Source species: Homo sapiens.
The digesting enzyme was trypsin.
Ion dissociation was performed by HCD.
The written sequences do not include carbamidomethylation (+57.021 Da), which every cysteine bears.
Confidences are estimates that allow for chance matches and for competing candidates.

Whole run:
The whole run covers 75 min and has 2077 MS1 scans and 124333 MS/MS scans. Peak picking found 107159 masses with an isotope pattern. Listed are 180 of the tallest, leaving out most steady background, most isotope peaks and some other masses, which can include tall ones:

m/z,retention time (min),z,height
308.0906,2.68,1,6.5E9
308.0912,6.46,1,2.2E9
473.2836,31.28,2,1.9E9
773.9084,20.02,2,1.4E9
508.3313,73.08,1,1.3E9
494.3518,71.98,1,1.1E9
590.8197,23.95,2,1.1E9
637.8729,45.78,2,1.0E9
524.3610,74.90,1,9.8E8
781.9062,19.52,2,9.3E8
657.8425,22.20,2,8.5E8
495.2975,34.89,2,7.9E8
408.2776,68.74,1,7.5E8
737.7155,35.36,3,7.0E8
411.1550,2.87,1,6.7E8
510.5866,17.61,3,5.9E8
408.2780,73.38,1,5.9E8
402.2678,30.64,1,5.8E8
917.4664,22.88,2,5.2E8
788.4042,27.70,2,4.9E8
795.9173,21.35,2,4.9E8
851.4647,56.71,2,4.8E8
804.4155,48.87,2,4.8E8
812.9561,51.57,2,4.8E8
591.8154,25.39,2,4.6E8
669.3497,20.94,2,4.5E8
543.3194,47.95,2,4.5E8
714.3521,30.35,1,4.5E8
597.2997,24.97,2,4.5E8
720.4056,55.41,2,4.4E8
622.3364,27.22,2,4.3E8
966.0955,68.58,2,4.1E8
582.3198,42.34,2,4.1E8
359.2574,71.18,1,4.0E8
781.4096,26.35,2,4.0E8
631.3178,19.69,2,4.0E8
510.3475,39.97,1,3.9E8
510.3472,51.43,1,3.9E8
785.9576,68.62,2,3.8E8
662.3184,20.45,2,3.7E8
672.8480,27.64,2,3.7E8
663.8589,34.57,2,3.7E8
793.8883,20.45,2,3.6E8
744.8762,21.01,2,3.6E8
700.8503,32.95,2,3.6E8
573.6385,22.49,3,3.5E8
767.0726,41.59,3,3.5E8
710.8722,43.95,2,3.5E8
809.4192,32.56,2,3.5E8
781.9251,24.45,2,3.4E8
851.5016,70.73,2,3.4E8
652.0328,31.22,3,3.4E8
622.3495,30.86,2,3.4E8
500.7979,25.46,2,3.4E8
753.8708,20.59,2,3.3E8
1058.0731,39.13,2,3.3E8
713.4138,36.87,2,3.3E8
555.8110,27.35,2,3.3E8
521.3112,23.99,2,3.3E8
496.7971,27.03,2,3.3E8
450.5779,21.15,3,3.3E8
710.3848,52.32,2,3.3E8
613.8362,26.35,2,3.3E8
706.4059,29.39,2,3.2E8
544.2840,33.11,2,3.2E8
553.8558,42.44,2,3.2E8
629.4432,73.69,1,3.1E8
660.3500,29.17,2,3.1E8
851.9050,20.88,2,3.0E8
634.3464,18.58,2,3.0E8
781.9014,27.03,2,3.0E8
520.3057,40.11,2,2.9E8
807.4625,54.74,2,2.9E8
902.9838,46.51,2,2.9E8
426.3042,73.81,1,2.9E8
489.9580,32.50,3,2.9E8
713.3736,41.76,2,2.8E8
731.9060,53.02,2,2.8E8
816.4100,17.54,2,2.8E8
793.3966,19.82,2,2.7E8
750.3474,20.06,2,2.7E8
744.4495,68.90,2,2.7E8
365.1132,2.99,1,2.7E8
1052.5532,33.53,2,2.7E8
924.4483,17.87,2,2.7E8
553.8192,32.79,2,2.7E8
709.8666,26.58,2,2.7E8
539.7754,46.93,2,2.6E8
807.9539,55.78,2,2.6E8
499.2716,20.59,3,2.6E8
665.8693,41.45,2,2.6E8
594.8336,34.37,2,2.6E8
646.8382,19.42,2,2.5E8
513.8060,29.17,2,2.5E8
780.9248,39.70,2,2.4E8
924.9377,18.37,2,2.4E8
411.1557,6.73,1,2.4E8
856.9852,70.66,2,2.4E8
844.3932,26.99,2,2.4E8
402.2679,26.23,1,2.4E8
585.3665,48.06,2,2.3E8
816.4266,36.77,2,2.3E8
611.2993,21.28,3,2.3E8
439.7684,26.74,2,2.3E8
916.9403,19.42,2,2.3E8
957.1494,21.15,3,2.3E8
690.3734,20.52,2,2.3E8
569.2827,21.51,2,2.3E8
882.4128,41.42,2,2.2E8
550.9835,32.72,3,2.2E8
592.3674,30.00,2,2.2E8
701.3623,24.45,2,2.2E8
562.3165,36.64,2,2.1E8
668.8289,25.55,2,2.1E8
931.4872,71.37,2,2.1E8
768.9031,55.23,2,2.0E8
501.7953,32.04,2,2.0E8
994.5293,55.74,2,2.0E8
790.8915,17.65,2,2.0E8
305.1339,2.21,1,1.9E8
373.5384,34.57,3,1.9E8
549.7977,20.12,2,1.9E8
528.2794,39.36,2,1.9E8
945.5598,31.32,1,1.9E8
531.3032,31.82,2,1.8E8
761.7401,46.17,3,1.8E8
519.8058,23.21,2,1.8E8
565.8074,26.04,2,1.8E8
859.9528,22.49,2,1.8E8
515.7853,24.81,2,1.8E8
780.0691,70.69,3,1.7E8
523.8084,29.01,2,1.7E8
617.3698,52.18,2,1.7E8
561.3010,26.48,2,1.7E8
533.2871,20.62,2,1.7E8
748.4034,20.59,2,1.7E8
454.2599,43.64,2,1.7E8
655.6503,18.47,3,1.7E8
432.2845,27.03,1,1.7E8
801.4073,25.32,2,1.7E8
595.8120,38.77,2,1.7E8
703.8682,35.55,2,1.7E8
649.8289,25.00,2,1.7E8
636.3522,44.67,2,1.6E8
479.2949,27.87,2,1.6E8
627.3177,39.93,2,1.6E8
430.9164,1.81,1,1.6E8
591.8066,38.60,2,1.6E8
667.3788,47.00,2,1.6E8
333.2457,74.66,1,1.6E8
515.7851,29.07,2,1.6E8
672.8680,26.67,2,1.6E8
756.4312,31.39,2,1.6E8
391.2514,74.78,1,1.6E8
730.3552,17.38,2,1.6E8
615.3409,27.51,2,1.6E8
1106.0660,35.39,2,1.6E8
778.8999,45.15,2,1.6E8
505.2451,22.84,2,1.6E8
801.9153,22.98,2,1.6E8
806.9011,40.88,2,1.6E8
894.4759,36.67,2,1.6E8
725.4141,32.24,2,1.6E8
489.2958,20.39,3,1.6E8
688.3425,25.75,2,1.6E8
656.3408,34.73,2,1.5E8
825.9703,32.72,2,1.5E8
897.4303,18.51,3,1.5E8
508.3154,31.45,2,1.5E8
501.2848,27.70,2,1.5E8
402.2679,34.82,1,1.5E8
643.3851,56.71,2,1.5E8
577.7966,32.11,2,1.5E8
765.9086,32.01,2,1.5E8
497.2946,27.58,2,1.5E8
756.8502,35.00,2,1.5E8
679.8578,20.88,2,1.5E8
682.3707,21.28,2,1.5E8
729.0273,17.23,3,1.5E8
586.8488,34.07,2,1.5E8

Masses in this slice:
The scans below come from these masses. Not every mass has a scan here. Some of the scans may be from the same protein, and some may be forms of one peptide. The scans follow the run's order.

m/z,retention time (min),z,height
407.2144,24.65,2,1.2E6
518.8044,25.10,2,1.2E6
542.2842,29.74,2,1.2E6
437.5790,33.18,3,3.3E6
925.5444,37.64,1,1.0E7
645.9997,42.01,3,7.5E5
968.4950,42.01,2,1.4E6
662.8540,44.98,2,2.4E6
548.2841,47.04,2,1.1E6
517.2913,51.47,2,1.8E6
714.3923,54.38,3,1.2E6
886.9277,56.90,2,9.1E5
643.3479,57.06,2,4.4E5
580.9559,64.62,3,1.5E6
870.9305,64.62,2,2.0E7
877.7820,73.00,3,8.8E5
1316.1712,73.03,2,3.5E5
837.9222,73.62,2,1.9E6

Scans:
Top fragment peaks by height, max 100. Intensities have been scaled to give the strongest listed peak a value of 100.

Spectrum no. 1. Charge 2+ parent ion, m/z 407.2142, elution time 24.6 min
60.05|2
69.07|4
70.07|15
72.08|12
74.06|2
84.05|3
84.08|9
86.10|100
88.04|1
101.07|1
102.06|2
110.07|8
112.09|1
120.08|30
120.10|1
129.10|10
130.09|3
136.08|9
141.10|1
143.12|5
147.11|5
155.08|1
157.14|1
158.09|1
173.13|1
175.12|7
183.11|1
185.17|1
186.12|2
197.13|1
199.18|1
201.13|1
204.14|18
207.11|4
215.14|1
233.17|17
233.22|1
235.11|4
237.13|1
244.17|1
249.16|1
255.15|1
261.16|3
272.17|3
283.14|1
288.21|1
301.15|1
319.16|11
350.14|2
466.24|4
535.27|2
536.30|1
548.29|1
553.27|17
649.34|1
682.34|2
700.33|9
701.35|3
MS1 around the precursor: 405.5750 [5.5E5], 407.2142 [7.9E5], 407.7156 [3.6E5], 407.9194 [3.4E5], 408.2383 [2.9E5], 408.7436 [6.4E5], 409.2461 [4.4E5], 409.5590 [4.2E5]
What it could be:
* IFSFDGK - 99%
Fragment matches:
| m/z | ion |
|---|---|
| 86.10 | Imm-L/I |
| 120.08 | Imm-F |
| 204.14 | y2 |
| 553.27 | y5 |
| 233.17 | a2 |
| 319.16 | y3 |
| 129.10 | y1-18 |
| 84.08 | Imm-K-17 |
| 700.33 | y6 |
| 147.11 | y1 |
| 235.11 | internal FS |
| 207.11 | internal FS-28 |
| 466.24 | y4 |
| 130.09 | y1-17 |
| 261.16 | b2 |
| 186.12 | y2-18 |
| 60.05 | Imm-S |
| 301.15 | y3-18 |
| 88.04 | Imm-D |

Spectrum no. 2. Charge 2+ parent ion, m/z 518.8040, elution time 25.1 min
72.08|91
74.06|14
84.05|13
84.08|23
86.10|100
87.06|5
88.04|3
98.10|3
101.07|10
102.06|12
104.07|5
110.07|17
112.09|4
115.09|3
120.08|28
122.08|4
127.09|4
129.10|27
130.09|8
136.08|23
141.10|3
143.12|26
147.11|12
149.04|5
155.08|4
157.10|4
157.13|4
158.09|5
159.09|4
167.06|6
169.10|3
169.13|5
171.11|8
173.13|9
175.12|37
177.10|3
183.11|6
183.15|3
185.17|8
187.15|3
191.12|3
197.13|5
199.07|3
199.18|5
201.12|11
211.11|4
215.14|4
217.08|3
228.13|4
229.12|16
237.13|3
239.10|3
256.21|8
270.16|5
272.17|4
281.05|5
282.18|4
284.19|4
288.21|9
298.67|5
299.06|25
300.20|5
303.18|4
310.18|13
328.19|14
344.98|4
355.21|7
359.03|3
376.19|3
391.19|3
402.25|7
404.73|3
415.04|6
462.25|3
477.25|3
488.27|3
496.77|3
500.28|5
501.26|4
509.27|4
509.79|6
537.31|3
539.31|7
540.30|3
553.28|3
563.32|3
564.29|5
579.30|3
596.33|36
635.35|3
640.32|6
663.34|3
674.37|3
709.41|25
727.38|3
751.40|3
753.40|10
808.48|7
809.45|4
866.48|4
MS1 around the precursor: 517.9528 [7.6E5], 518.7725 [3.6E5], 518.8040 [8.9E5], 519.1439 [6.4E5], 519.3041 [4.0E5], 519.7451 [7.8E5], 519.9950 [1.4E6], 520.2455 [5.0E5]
What it could be:
* [Formyl]-VTVLGHVQR - 85%
Fragment matches:
| m/z | ion |
|---|---|
| 86.10 | Imm-L/I |
| 72.08 | Imm-V |
| 175.12 | y1 |
| 596.33 | y5 |
| 143.12 | internal LG-28 |
| 709.41 | y6 |
| 110.07 | Imm-H |
| 229.12 | b2 |
| 328.19 | b3 |
| 74.06 | Imm-T |
| 310.18 | b3-18 |
| 84.05 | Imm-Q-17 |
| 201.12 | a2 |
| 101.07 | Imm-Q |
| 171.11 | internal LG |
| 402.25 | y3 |
| 539.31 | y4 |
| 808.48 | y7 |
| 355.21 | y6(2+) |
| 509.79 | precursor-18(2+) |
| 158.09 | y1-17 |
| 270.16 | y4(2+) |
| 298.67 | y5(2+) |
| 112.09 | Imm-R-17 |
| 211.11 | b2-18 |
| 303.18 | y2 |
| 228.13 | internal VQ |
| 635.35 | b6 |
| 579.30 | y5-17 |

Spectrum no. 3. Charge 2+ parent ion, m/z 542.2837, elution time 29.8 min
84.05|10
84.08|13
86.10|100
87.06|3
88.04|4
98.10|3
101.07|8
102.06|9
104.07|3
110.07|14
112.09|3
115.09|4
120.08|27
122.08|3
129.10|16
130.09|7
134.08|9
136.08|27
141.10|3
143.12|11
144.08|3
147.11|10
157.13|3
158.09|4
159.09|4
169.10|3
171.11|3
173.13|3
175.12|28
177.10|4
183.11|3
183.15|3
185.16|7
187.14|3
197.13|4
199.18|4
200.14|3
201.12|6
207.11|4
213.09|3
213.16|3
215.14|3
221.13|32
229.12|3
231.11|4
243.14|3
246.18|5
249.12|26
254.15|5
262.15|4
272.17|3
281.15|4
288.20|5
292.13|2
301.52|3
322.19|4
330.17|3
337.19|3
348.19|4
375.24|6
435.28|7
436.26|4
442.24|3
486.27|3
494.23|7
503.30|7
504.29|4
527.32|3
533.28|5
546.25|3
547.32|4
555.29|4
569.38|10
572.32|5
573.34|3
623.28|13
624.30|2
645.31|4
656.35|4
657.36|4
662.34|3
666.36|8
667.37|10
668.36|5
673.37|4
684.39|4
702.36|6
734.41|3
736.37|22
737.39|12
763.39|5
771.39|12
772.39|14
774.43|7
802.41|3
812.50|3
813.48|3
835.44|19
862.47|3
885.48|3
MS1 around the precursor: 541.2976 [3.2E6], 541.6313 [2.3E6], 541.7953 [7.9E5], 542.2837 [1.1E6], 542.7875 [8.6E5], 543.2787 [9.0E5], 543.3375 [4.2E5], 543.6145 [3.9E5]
What it could be:
* TFVLEVM[Dioxidation]GR - 85%
Fragment matches:
| m/z | ion |
|---|---|
| 86.10 | Imm-L/I |
| 221.13 | a2 |
| 175.12 | y1 |
| 120.08 | Imm-F |
| 249.12 | b2 |
| 736.37 | y6 |
| 835.44 | y7 |
| 623.28 | y5 |
| 84.05 | Imm-E-18 |
| 102.06 | Imm-E |
| 494.23 | y4 |
| 533.28 | precursor-18(2+) |
| 348.19 | b3 |
| 158.09 | y1-17 |
| 231.11 | b2-18 |

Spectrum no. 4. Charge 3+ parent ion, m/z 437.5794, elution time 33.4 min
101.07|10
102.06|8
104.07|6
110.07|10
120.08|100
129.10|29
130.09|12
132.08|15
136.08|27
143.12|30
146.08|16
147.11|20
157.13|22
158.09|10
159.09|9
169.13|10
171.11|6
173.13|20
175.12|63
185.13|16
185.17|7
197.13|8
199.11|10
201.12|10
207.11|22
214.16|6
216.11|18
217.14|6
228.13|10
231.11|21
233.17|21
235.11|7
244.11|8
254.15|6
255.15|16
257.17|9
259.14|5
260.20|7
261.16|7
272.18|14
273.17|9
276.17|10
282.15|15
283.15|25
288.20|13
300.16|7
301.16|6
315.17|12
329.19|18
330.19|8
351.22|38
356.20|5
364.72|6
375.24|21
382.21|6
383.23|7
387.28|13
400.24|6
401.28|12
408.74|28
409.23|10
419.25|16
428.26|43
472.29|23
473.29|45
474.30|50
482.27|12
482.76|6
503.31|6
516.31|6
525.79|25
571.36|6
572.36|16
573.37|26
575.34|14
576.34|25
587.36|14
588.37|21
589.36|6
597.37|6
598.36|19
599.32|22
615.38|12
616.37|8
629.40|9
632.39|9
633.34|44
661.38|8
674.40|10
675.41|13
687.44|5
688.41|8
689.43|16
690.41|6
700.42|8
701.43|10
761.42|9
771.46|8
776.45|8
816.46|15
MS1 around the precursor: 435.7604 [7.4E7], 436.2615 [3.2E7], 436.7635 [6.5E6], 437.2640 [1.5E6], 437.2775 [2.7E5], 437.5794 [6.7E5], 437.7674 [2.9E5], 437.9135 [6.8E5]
What it could be: unidentified

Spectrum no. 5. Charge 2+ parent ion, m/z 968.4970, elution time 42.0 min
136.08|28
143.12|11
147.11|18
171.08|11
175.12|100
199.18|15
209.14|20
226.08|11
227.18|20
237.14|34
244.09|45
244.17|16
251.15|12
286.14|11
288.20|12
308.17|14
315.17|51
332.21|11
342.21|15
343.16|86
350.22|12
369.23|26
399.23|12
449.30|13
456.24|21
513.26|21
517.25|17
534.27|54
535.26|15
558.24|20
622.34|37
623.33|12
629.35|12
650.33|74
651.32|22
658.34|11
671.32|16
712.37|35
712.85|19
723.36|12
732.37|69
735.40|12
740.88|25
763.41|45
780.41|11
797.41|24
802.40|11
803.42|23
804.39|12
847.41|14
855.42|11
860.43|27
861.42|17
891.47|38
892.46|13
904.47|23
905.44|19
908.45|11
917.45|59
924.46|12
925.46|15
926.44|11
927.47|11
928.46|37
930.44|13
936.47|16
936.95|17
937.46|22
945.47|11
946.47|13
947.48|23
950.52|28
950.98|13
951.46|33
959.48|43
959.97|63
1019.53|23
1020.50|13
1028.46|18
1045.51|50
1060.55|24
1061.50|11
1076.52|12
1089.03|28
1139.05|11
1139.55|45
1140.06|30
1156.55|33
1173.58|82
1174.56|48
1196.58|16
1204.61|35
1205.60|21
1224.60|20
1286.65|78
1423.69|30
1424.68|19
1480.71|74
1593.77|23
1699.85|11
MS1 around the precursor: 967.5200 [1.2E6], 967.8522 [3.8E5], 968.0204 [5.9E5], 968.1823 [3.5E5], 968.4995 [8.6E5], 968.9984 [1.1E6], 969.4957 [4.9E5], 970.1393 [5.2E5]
What it could be:
* [Formyl]-TNVLGHLQQGGAPTPFDR - 85%
Fragment matches:
| m/z | ion |
|---|---|
| 175.12 | y1 |
| 343.16 | b3 |
| 1173.58 | y11 |
| 1286.65 | y12 |
| 650.33 | b6 |
| 1480.71 | y14 |
| 732.37 | y6 |
| 959.97 | precursor-17(2+) |
| 917.45 | y9 |
| 534.27 | y4 |
| 315.17 | a3 |
| 1045.51 | y10 |
| 244.09 | b2 |
| 763.41 | b7 |
| 959.48 | precursor-18(2+) |
| 891.47 | b8 |
| 622.34 | a6 |
| 1204.61 | b12 |
| 712.37 | y13(2+) |
| 1156.55 | y11-17 |
| 1423.69 | y13 |
| 860.43 | y8 |
| 740.88 | y14(2+) |
| 797.41 | y15(2+) |
| 803.42 | y7 |
| 1019.53 | b9 |
| 651.32 | b13(2+) |
| 456.24 | b4 |
| 513.26 | b5 |
| 1028.46 | y10-17 |
| 308.17 | internal LGH |
| 251.15 | internal HL |
| 226.08 | b2-18 |

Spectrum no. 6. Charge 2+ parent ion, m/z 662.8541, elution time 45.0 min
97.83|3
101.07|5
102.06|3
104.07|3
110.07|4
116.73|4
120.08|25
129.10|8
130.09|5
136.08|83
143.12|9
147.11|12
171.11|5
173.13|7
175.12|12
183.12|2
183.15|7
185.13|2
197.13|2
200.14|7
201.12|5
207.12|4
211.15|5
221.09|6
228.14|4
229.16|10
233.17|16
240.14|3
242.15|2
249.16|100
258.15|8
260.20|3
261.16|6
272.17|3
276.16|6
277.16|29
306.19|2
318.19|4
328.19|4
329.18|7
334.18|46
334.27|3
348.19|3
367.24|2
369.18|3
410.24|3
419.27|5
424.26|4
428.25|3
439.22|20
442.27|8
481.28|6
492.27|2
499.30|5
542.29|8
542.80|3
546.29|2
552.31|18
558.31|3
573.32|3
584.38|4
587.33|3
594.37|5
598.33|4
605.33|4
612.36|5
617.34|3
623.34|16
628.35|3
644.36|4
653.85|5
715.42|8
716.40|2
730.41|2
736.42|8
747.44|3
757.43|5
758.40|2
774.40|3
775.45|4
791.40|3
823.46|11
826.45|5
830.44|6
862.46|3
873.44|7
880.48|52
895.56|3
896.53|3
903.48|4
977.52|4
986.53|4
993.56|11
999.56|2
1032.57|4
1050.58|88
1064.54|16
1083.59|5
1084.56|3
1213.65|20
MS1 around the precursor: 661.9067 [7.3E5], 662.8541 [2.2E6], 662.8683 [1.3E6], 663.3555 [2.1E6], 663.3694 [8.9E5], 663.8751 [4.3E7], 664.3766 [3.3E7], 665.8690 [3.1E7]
What it could be:
* IFSFDGK[Formyl]DVLR - 35%
Fragment matches:
| m/z | ion |
|---|---|
| 120.08 | Imm-F |
| 1064.54 | y9 |
| 233.17 | a2 |
| 175.12 | y1 |
| 715.42 | y6 |
| 261.16 | b2 |
| 830.44 | y7 |
| 653.85 | precursor-18(2+) |
| 977.52 | y8 |
| 348.19 | b3 |

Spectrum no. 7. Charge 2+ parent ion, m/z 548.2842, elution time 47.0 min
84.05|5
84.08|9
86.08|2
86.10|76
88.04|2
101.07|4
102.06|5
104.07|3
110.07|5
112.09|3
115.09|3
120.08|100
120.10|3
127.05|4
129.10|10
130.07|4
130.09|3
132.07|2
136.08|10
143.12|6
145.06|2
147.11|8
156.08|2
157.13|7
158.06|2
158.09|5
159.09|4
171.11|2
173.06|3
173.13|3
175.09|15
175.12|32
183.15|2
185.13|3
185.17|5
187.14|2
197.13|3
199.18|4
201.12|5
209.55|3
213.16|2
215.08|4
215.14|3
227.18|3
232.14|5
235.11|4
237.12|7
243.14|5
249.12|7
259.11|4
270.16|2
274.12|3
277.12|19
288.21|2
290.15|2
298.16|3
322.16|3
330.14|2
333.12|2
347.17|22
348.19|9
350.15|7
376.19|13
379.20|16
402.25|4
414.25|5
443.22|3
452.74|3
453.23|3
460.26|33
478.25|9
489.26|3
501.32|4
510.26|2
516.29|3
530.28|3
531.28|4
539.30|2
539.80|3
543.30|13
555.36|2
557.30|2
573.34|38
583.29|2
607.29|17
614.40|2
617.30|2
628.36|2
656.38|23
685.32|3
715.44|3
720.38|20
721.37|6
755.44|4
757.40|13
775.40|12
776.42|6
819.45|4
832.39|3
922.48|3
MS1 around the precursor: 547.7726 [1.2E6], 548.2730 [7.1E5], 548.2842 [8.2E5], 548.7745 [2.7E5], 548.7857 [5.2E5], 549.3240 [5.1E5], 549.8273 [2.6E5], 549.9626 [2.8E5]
What it could be:
* [Formyl]-TFVLEVM[Oxidation]GR - 80%
Fragment matches:
| m/z | ion |
|---|---|
| 120.08 | Imm-F |
| 86.10 | Imm-L/I |
| 175.12 | y1 |
| 656.38 | y6-64 |
| 720.38 | y6 |
| 277.12 | b2 |
| 607.29 | y5 |
| 376.19 | b3 |
| 478.25 | y4 |
| 348.19 | a3 |
| 185.17 | internal VL-28 |
| 158.09 | y1-17 |
| 232.14 | y2 |
| 102.06 | a1 |
| 243.14 | internal LE |
| 414.25 | y4-64 |
| 84.05 | Imm-E-18 |
| 755.44 | y7-64 |
| 259.11 | b2-18 |
| 819.45 | y7 |
| 112.09 | Imm-R-17 |
| 215.14 | internal LE-28 |
| 213.16 | internal VL |

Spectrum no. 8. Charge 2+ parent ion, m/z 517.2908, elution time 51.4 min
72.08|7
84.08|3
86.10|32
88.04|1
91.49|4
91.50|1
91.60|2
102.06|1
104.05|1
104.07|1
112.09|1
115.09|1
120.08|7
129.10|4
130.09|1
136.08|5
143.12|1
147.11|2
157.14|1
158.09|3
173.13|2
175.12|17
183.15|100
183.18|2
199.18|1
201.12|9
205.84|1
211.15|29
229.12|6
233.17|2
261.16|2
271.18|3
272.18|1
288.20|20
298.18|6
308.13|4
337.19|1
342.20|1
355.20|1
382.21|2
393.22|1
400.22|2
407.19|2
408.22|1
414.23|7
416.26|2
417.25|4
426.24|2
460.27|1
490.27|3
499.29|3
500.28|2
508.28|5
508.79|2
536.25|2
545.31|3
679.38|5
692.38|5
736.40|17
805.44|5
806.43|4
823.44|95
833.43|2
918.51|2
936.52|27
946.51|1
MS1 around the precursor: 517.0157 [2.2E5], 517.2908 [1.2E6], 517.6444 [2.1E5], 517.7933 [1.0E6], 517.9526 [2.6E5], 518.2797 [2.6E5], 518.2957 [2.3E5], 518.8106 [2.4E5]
What it could be:
* PLSGYVELR - 99%
Fragment matches:
| m/z | ion |
|---|---|
| 183.15 | a2 |
| 823.44 | y7 |
| 86.10 | Imm-L/I |
| 211.15 | b2 |
| 936.52 | y8 |
| 288.20 | y2 |
| 175.12 | y1 |
| 736.40 | y6 |
| 201.12 | internal LS |
| 72.08 | Imm-V |
| 298.18 | b3 |
| 229.12 | internal VE |
| 136.08 | Imm-Y |
| 679.38 | y5 |
| 508.28 | precursor-18(2+) |
| 308.13 | internal SGY |
| 417.25 | y3 |
| 158.09 | y1-17 |
| 499.29 | y4-17 |
| 271.18 | y2-17 |
| 918.51 | y8-18 |
| 400.22 | y3-17 |
| 407.19 | internal SGYV |
| 173.13 | internal LS-28 |
| 102.06 | Imm-E |
| 337.19 | b4-18 |
| 355.20 | b4 |
| 112.09 | Imm-R-17 |

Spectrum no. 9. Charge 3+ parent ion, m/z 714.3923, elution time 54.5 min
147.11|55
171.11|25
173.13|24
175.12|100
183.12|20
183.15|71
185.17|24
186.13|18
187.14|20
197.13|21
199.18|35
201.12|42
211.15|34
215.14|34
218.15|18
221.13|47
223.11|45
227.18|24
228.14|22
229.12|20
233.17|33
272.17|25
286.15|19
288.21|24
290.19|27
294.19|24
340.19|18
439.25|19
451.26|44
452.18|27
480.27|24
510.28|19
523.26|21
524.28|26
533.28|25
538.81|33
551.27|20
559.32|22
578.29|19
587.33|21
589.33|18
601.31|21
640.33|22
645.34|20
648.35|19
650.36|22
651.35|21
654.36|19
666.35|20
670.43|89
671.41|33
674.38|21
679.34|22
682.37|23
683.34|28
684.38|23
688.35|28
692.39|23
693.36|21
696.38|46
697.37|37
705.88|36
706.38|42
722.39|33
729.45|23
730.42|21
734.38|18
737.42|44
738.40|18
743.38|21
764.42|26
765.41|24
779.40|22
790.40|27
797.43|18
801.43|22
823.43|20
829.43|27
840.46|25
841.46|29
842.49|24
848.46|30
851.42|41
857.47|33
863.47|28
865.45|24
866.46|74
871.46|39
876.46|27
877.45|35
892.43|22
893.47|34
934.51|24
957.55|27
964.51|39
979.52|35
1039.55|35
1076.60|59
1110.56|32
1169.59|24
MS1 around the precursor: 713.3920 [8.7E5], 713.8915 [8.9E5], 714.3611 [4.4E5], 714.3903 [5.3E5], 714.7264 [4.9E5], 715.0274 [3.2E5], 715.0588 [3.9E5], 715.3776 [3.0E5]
What it could be:
* VK[Methyl]TYTDELTPIESAVSVFK - 50%
* VKTYTD[Methyl]ELTPIESAVSVFK - 25%
* VKTYTDE[Methyl]LTPIESAVSVFK - 5%
Fragment matches for the leading candidate:
| m/z | ion |
|---|---|
| 866.46 | y8 |
| 1076.60 | y10 |
| 147.11 | y1 |
| 737.42 | y7 |
| 851.42 | b7 |
| 964.51 | b8 |
| 722.39 | b6 |
| 538.81 | y10(2+) |
| 848.46 | y8-18 |
| 524.28 | b9-18(2+) |
| 533.28 | b9(2+) |
| 480.27 | y4 |
| 294.19 | y2 |
| 197.13 | y3(2+) |
| 589.33 | y11(2+) |

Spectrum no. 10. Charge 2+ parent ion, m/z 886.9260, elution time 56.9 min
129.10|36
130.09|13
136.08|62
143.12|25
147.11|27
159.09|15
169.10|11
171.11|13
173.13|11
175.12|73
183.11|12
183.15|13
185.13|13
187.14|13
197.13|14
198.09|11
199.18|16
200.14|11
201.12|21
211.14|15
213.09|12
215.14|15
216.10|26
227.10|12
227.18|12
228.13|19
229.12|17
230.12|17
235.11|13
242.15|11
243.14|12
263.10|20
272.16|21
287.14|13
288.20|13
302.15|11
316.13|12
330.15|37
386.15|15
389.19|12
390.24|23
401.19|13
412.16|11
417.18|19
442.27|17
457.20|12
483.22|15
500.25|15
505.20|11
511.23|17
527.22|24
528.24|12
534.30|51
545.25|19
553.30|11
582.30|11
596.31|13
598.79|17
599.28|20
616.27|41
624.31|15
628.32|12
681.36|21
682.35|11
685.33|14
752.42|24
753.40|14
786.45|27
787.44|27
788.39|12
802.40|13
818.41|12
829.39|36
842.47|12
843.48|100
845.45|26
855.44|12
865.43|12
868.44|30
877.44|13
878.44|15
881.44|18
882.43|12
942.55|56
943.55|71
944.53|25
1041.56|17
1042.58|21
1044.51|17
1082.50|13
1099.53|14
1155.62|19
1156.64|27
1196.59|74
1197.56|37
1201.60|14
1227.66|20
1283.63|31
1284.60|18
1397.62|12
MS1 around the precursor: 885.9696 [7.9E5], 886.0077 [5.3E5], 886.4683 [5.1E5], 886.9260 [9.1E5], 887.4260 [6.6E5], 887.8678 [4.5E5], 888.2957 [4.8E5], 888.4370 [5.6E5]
What it could be:
* FDLNSPW[Dioxidation]EAFPVYR - 90%
Fragment matches:
| m/z | ion |
|---|---|
| 1196.59 | y9 |
| 175.12 | y1 |
| 136.08 | Imm-Y |
| 534.30 | y4 |
| 1283.63 | y10 |
| 752.42 | y6 |
| 681.36 | y5 |
| 263.10 | b2 |
| 881.44 | y7 |
| 598.79 | y9(2+) |
| 159.09 | Imm-W |
| 1099.53 | y8 |
| 1082.50 | y8-17 |
| 235.11 | a2 |
| 1397.62 | y11 |

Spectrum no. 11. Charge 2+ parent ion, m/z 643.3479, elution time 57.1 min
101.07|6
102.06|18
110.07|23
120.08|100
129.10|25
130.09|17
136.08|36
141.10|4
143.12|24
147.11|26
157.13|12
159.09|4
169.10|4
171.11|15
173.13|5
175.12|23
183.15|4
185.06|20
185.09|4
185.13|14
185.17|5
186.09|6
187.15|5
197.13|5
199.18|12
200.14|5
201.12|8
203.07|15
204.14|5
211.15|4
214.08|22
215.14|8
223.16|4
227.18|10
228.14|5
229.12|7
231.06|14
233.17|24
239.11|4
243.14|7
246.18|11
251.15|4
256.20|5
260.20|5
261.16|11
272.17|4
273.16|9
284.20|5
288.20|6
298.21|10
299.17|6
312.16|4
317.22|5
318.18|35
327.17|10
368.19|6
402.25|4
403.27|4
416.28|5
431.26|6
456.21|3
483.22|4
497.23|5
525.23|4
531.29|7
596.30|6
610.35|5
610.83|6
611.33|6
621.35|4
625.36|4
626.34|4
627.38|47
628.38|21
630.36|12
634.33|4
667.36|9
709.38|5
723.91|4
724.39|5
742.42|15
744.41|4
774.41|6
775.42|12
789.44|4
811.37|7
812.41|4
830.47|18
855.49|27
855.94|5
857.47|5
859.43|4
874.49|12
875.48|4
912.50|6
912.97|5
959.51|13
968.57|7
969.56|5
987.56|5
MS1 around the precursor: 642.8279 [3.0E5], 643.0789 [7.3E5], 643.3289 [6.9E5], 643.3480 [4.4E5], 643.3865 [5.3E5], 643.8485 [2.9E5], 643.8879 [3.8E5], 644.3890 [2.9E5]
What it could be:
* [Formyl]-GQLESIVENIR - 40%
Fragment matches:
| m/z | ion |
|---|---|
| 175.12 | y1 |
| 214.08 | b2 |
| 830.47 | y7 |
| 102.06 | Imm-E |
| 959.51 | y8 |
| 630.36 | y5 |
| 327.17 | b3 |
| 531.29 | y4 |
| 101.07 | Imm-Q |
| 288.20 | y2 |
| 299.17 | a3 |
| 186.09 | a2 |
| 525.23 | b5-18 |
| 634.33 | precursor-18(2+) |
| 402.25 | y3 |
| 456.21 | b4 |

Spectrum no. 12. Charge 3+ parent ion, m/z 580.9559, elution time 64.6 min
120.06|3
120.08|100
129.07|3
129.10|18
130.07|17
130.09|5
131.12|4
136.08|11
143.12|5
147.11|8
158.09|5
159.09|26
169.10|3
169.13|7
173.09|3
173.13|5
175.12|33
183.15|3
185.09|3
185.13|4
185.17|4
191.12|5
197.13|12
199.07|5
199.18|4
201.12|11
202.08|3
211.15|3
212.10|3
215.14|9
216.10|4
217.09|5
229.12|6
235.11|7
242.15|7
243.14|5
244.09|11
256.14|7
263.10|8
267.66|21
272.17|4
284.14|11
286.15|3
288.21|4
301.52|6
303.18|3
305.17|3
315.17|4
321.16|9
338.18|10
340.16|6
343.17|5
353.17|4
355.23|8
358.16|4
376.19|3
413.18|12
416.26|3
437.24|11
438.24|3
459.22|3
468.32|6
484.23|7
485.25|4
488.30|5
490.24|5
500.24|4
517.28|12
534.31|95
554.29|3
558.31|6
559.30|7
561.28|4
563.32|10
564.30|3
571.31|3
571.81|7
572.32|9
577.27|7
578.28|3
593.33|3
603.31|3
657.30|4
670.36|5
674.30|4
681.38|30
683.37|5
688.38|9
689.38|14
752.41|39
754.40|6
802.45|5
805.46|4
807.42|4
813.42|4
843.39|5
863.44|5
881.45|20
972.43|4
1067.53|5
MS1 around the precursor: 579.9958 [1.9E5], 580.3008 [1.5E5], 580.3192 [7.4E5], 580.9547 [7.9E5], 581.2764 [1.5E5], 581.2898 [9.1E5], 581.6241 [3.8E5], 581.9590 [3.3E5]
Compared with scan 10, the neutral mass is about 31.99 Da lighter. Shared peaks include that scan's b2, y1, y4, y5, y6 and y7. Shifted by that mass: scan 10's y8 to 1067.53.
What it could be:
* FDLNSPWEAFPVYR - 99%
Fragment matches:
| m/z | ion |
|---|---|
| 120.08 | Imm-F |
| 534.31 | y4 |
| 752.41 | y6 |
| 175.12 | y1 |
| 681.38 | y5 |
| 159.09 | Imm-W |
| 267.66 | y4(2+) |
| 881.45 | y7 |
| 517.28 | y4-17 |
| 197.13 | internal PV |
| 413.18 | internal PWE |
| 136.08 | Imm-Y |
| 437.24 | y3 |
| 201.12 | internal DL-28 |
| 338.18 | y2 |
| 321.16 | y2-17 |
| 263.10 | b2 |
| 169.13 | internal PV-28 |
| 577.27 | b5 |
| 235.11 | a2 |
| 229.12 | internal DL |
| 490.24 | b4 |
| 158.09 | y1-17 |
| 1067.53 | y8 |
| 863.44 | y7-18 |
| 657.30 | b6-17 |
| 315.17 | internal LNS |
| 674.30 | b6 |
| 185.09 | internal SP |
| 376.19 | b3 |
| 202.08 | internal NS |

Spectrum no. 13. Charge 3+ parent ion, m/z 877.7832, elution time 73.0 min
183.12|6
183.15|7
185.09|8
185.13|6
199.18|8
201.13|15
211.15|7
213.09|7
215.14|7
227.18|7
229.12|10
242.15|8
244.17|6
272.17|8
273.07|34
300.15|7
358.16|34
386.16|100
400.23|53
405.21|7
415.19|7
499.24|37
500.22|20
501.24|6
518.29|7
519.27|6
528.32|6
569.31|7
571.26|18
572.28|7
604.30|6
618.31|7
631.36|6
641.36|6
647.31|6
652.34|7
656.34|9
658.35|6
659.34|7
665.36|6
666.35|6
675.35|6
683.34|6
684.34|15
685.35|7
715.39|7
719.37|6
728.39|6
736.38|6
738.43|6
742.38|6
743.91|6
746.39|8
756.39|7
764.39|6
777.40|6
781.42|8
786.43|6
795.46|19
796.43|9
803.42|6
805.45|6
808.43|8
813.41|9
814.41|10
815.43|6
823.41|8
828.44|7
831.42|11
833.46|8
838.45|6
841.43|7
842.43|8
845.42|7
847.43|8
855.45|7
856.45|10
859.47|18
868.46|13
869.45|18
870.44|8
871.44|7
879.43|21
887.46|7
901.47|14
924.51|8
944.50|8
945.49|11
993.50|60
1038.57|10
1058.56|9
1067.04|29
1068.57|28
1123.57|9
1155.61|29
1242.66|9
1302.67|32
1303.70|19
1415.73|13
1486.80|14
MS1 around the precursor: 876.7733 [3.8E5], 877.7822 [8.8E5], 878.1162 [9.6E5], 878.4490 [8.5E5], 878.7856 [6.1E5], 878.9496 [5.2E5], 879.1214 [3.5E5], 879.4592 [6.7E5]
What it could be:
* [Formyl]-DELLFPSWEALFSGSEGPLKPGAR - 85%
Fragment matches:
| m/z | ion |
|---|---|
| 386.16 | b3 |
| 993.50 | y19(2+) |
| 400.23 | y4 |
| 499.24 | b4 |
| 273.07 | b2 |
| 358.16 | a3 |
| 1302.67 | y13 |
| 1155.61 | y12 |
| 1067.04 | y20(2+) |
| 1068.57 | y11 |
| 1486.80 | y15 |
| 901.47 | y17(2+) |
| 1123.57 | y21(2+) |
| 185.09 | internal PS |
| 808.43 | y16(2+) |
| 405.21 | internal LFSG |
| 569.31 | y12-18(2+) |
| 528.32 | y5 |
| 743.91 | y15(2+) |
| 185.13 | internal AL |

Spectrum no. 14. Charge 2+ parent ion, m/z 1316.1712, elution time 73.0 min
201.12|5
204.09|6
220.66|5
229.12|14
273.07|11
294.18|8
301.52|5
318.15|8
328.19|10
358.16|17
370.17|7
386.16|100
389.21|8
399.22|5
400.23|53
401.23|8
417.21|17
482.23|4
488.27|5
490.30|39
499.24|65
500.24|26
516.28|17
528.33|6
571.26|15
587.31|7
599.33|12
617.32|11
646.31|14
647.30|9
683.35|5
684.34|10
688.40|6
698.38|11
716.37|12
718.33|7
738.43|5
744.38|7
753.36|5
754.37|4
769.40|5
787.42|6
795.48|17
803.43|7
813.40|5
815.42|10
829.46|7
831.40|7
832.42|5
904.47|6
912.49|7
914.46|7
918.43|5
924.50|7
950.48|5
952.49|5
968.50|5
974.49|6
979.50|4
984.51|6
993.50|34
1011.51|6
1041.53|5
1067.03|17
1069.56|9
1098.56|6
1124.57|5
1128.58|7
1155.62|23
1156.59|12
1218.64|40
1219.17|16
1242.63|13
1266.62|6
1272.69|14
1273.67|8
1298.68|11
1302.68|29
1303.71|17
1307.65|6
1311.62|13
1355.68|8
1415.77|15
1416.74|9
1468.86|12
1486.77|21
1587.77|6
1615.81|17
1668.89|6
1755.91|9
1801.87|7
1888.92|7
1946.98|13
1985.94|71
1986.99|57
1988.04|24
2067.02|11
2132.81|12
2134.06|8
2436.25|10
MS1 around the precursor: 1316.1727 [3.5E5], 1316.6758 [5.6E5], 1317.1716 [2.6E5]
Same neutral mass as scan 13, in a different charge state and at about the same time. Recurring here: scan 13's b4, y4, y5, y12, y13, y15, y19(2+) and y20(2+).
What it could be:
* [Formyl]-DELLFPSWEALFSGSEGPLKPGAR - 85%
Fragment matches:
| m/z | ion |
|---|---|
| 386.16 | b3 |
| 499.24 | b4 |
| 400.23 | y4 |
| 993.50 | y19(2+) |
| 1302.68 | y13 |
| 1155.62 | y12 |
| 1486.77 | y15 |
| 358.16 | a3 |
| 795.48 | y8 |
| 1067.03 | y20(2+) |
| 1415.77 | y14 |
| 646.31 | b5 |
| 1311.62 | b11-18 |
| 273.07 | b2 |
| 684.34 | internal PSWEAL |
| 1888.92 | y18 |
| 1307.65 | precursor-17(2+) |
| 528.33 | y5 |
| 984.51 | y19-18(2+) |

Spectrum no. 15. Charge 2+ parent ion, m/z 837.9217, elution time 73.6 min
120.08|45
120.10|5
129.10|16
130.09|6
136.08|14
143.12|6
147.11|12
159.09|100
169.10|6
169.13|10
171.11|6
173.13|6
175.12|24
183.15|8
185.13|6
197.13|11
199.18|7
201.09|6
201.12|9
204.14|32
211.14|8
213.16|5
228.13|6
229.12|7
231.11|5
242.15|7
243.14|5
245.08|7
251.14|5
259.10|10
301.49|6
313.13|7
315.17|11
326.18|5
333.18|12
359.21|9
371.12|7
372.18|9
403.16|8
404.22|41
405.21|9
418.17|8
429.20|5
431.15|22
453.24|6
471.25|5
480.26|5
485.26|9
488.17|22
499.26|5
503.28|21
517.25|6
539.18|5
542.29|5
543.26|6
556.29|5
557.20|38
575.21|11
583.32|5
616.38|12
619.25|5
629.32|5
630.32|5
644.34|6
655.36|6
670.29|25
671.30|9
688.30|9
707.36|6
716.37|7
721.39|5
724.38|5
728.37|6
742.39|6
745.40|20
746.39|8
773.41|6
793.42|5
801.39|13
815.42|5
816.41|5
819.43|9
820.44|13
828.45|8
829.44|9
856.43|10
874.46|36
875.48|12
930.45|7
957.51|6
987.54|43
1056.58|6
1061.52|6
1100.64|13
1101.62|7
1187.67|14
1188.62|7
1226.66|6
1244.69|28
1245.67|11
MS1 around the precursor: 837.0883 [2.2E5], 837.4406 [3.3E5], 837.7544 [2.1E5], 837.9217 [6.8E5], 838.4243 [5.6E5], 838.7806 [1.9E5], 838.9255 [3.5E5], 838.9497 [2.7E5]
What it could be:
* [Formyl]-SEWGSLLEELVAEGK - 85%
Fragment matches:
| m/z | ion |
|---|---|
| 159.09 | Imm-W |
| 987.54 | y9 |
| 404.22 | y4 |
| 557.20 | b5-18 |
| 874.46 | y8 |
| 204.14 | y2 |
| 1244.69 | y12 |
| 670.29 | b6-18 |
| 431.15 | b3 |
| 488.17 | b4 |
| 503.28 | y5 |
| 745.40 | y7 |
| 129.10 | y1-18 |
| 1187.67 | y11 |
| 1100.64 | y10 |
| 801.39 | b7 |
| 616.38 | y6 |
| 147.11 | y1 |
| 333.18 | y3 |
| 315.17 | y3-18 |
| 575.21 | b5 |
| 856.43 | y8-18 |
| 201.12 | internal SL |
| 688.30 | b6 |
| 485.26 | y9-18(2+) |
| 372.18 | internal LEE |
| 403.16 | a3 |
| 245.08 | b2 |
| 130.09 | y1-17 |
| 143.12 | internal VA-28 |
| 171.11 | internal VA |
| 173.13 | internal SL-28 |
| 707.36 | y13-17(2+) |
| 1226.66 | y12-18 |
| 542.29 | y10-17(2+) |
| 243.14 | internal LE |
| 471.25 | internal EELV |
| 213.16 | internal LV |

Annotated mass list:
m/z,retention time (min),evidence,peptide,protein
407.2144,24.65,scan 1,IFSFDGK,COL18A1
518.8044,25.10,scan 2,[Formyl]-VTVLGHVQR,PFKL (or a close relative)
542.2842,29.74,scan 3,TFVLEVM[Dioxidation]GR,PFKL (or a close relative)
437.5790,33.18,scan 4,unknown,-
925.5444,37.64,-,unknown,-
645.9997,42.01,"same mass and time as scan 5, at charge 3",[Formyl]-TNVLGHLQQGGAPTPFDR,PFKL
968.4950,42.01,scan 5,[Formyl]-TNVLGHLQQGGAPTPFDR,PFKL
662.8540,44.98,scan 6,IFSFDGK[Formyl]DVLR (only a guess),"COL18A1, if the peptide is right"
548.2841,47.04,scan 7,[Formyl]-TFVLEVM[Oxidation]GR (uncertain),"PFKL (or a close relative), if the peptide is right"
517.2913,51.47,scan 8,PLSGYVELR,NDUFS3
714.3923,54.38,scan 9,VK[Methyl]TYTDELTPIESAVSVFK (only a guess),"NDUFS3, if the peptide is right"
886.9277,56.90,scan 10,FDLNSPW[Dioxidation]EAFPVYR,NDUFS3
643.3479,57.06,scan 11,[Formyl]-GQLESIVENIR (only a guess),"PFKL, if the peptide is right"
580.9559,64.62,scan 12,FDLNSPWEAFPVYR,NDUFS3
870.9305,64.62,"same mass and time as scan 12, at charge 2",FDLNSPWEAFPVYR,NDUFS3
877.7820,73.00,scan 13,[Formyl]-DELLFPSWEALFSGSEGPLKPGAR,COL18A1
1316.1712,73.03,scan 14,[Formyl]-DELLFPSWEALFSGSEGPLKPGAR,COL18A1
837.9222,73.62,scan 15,[Formyl]-SEWGSLLEELVAEGK,PFKL

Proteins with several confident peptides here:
- Scans 1, 13 and 14: 2 peptides of Collagen alpha-1(XVIII) chain (COL18A1, P39060). These scans cover residues 1647-1677 of its 1754 residues. Scan 6 may belong here too.
- Scans 2, 3, 5 and 15: 4 peptides of ATP-dependent 6-phosphofructokinase, liver type (PFKL, P17858). These scans cover residues 130-144, 202-210, 293-301 and 655-672 of its 780 residues. 2 of the peptides could also come from a close relative. Scans 7 and 11 may belong here too.
- Scans 8, 10 and 12: 2 peptides of NADH dehydrogenase [ubiquinone] iron-sulfur protein 3, mitochondrial (NDUFS3, O75489). These scans cover residues 203-211 and 233-246 of its 264 residues. Scan 9 may belong here too.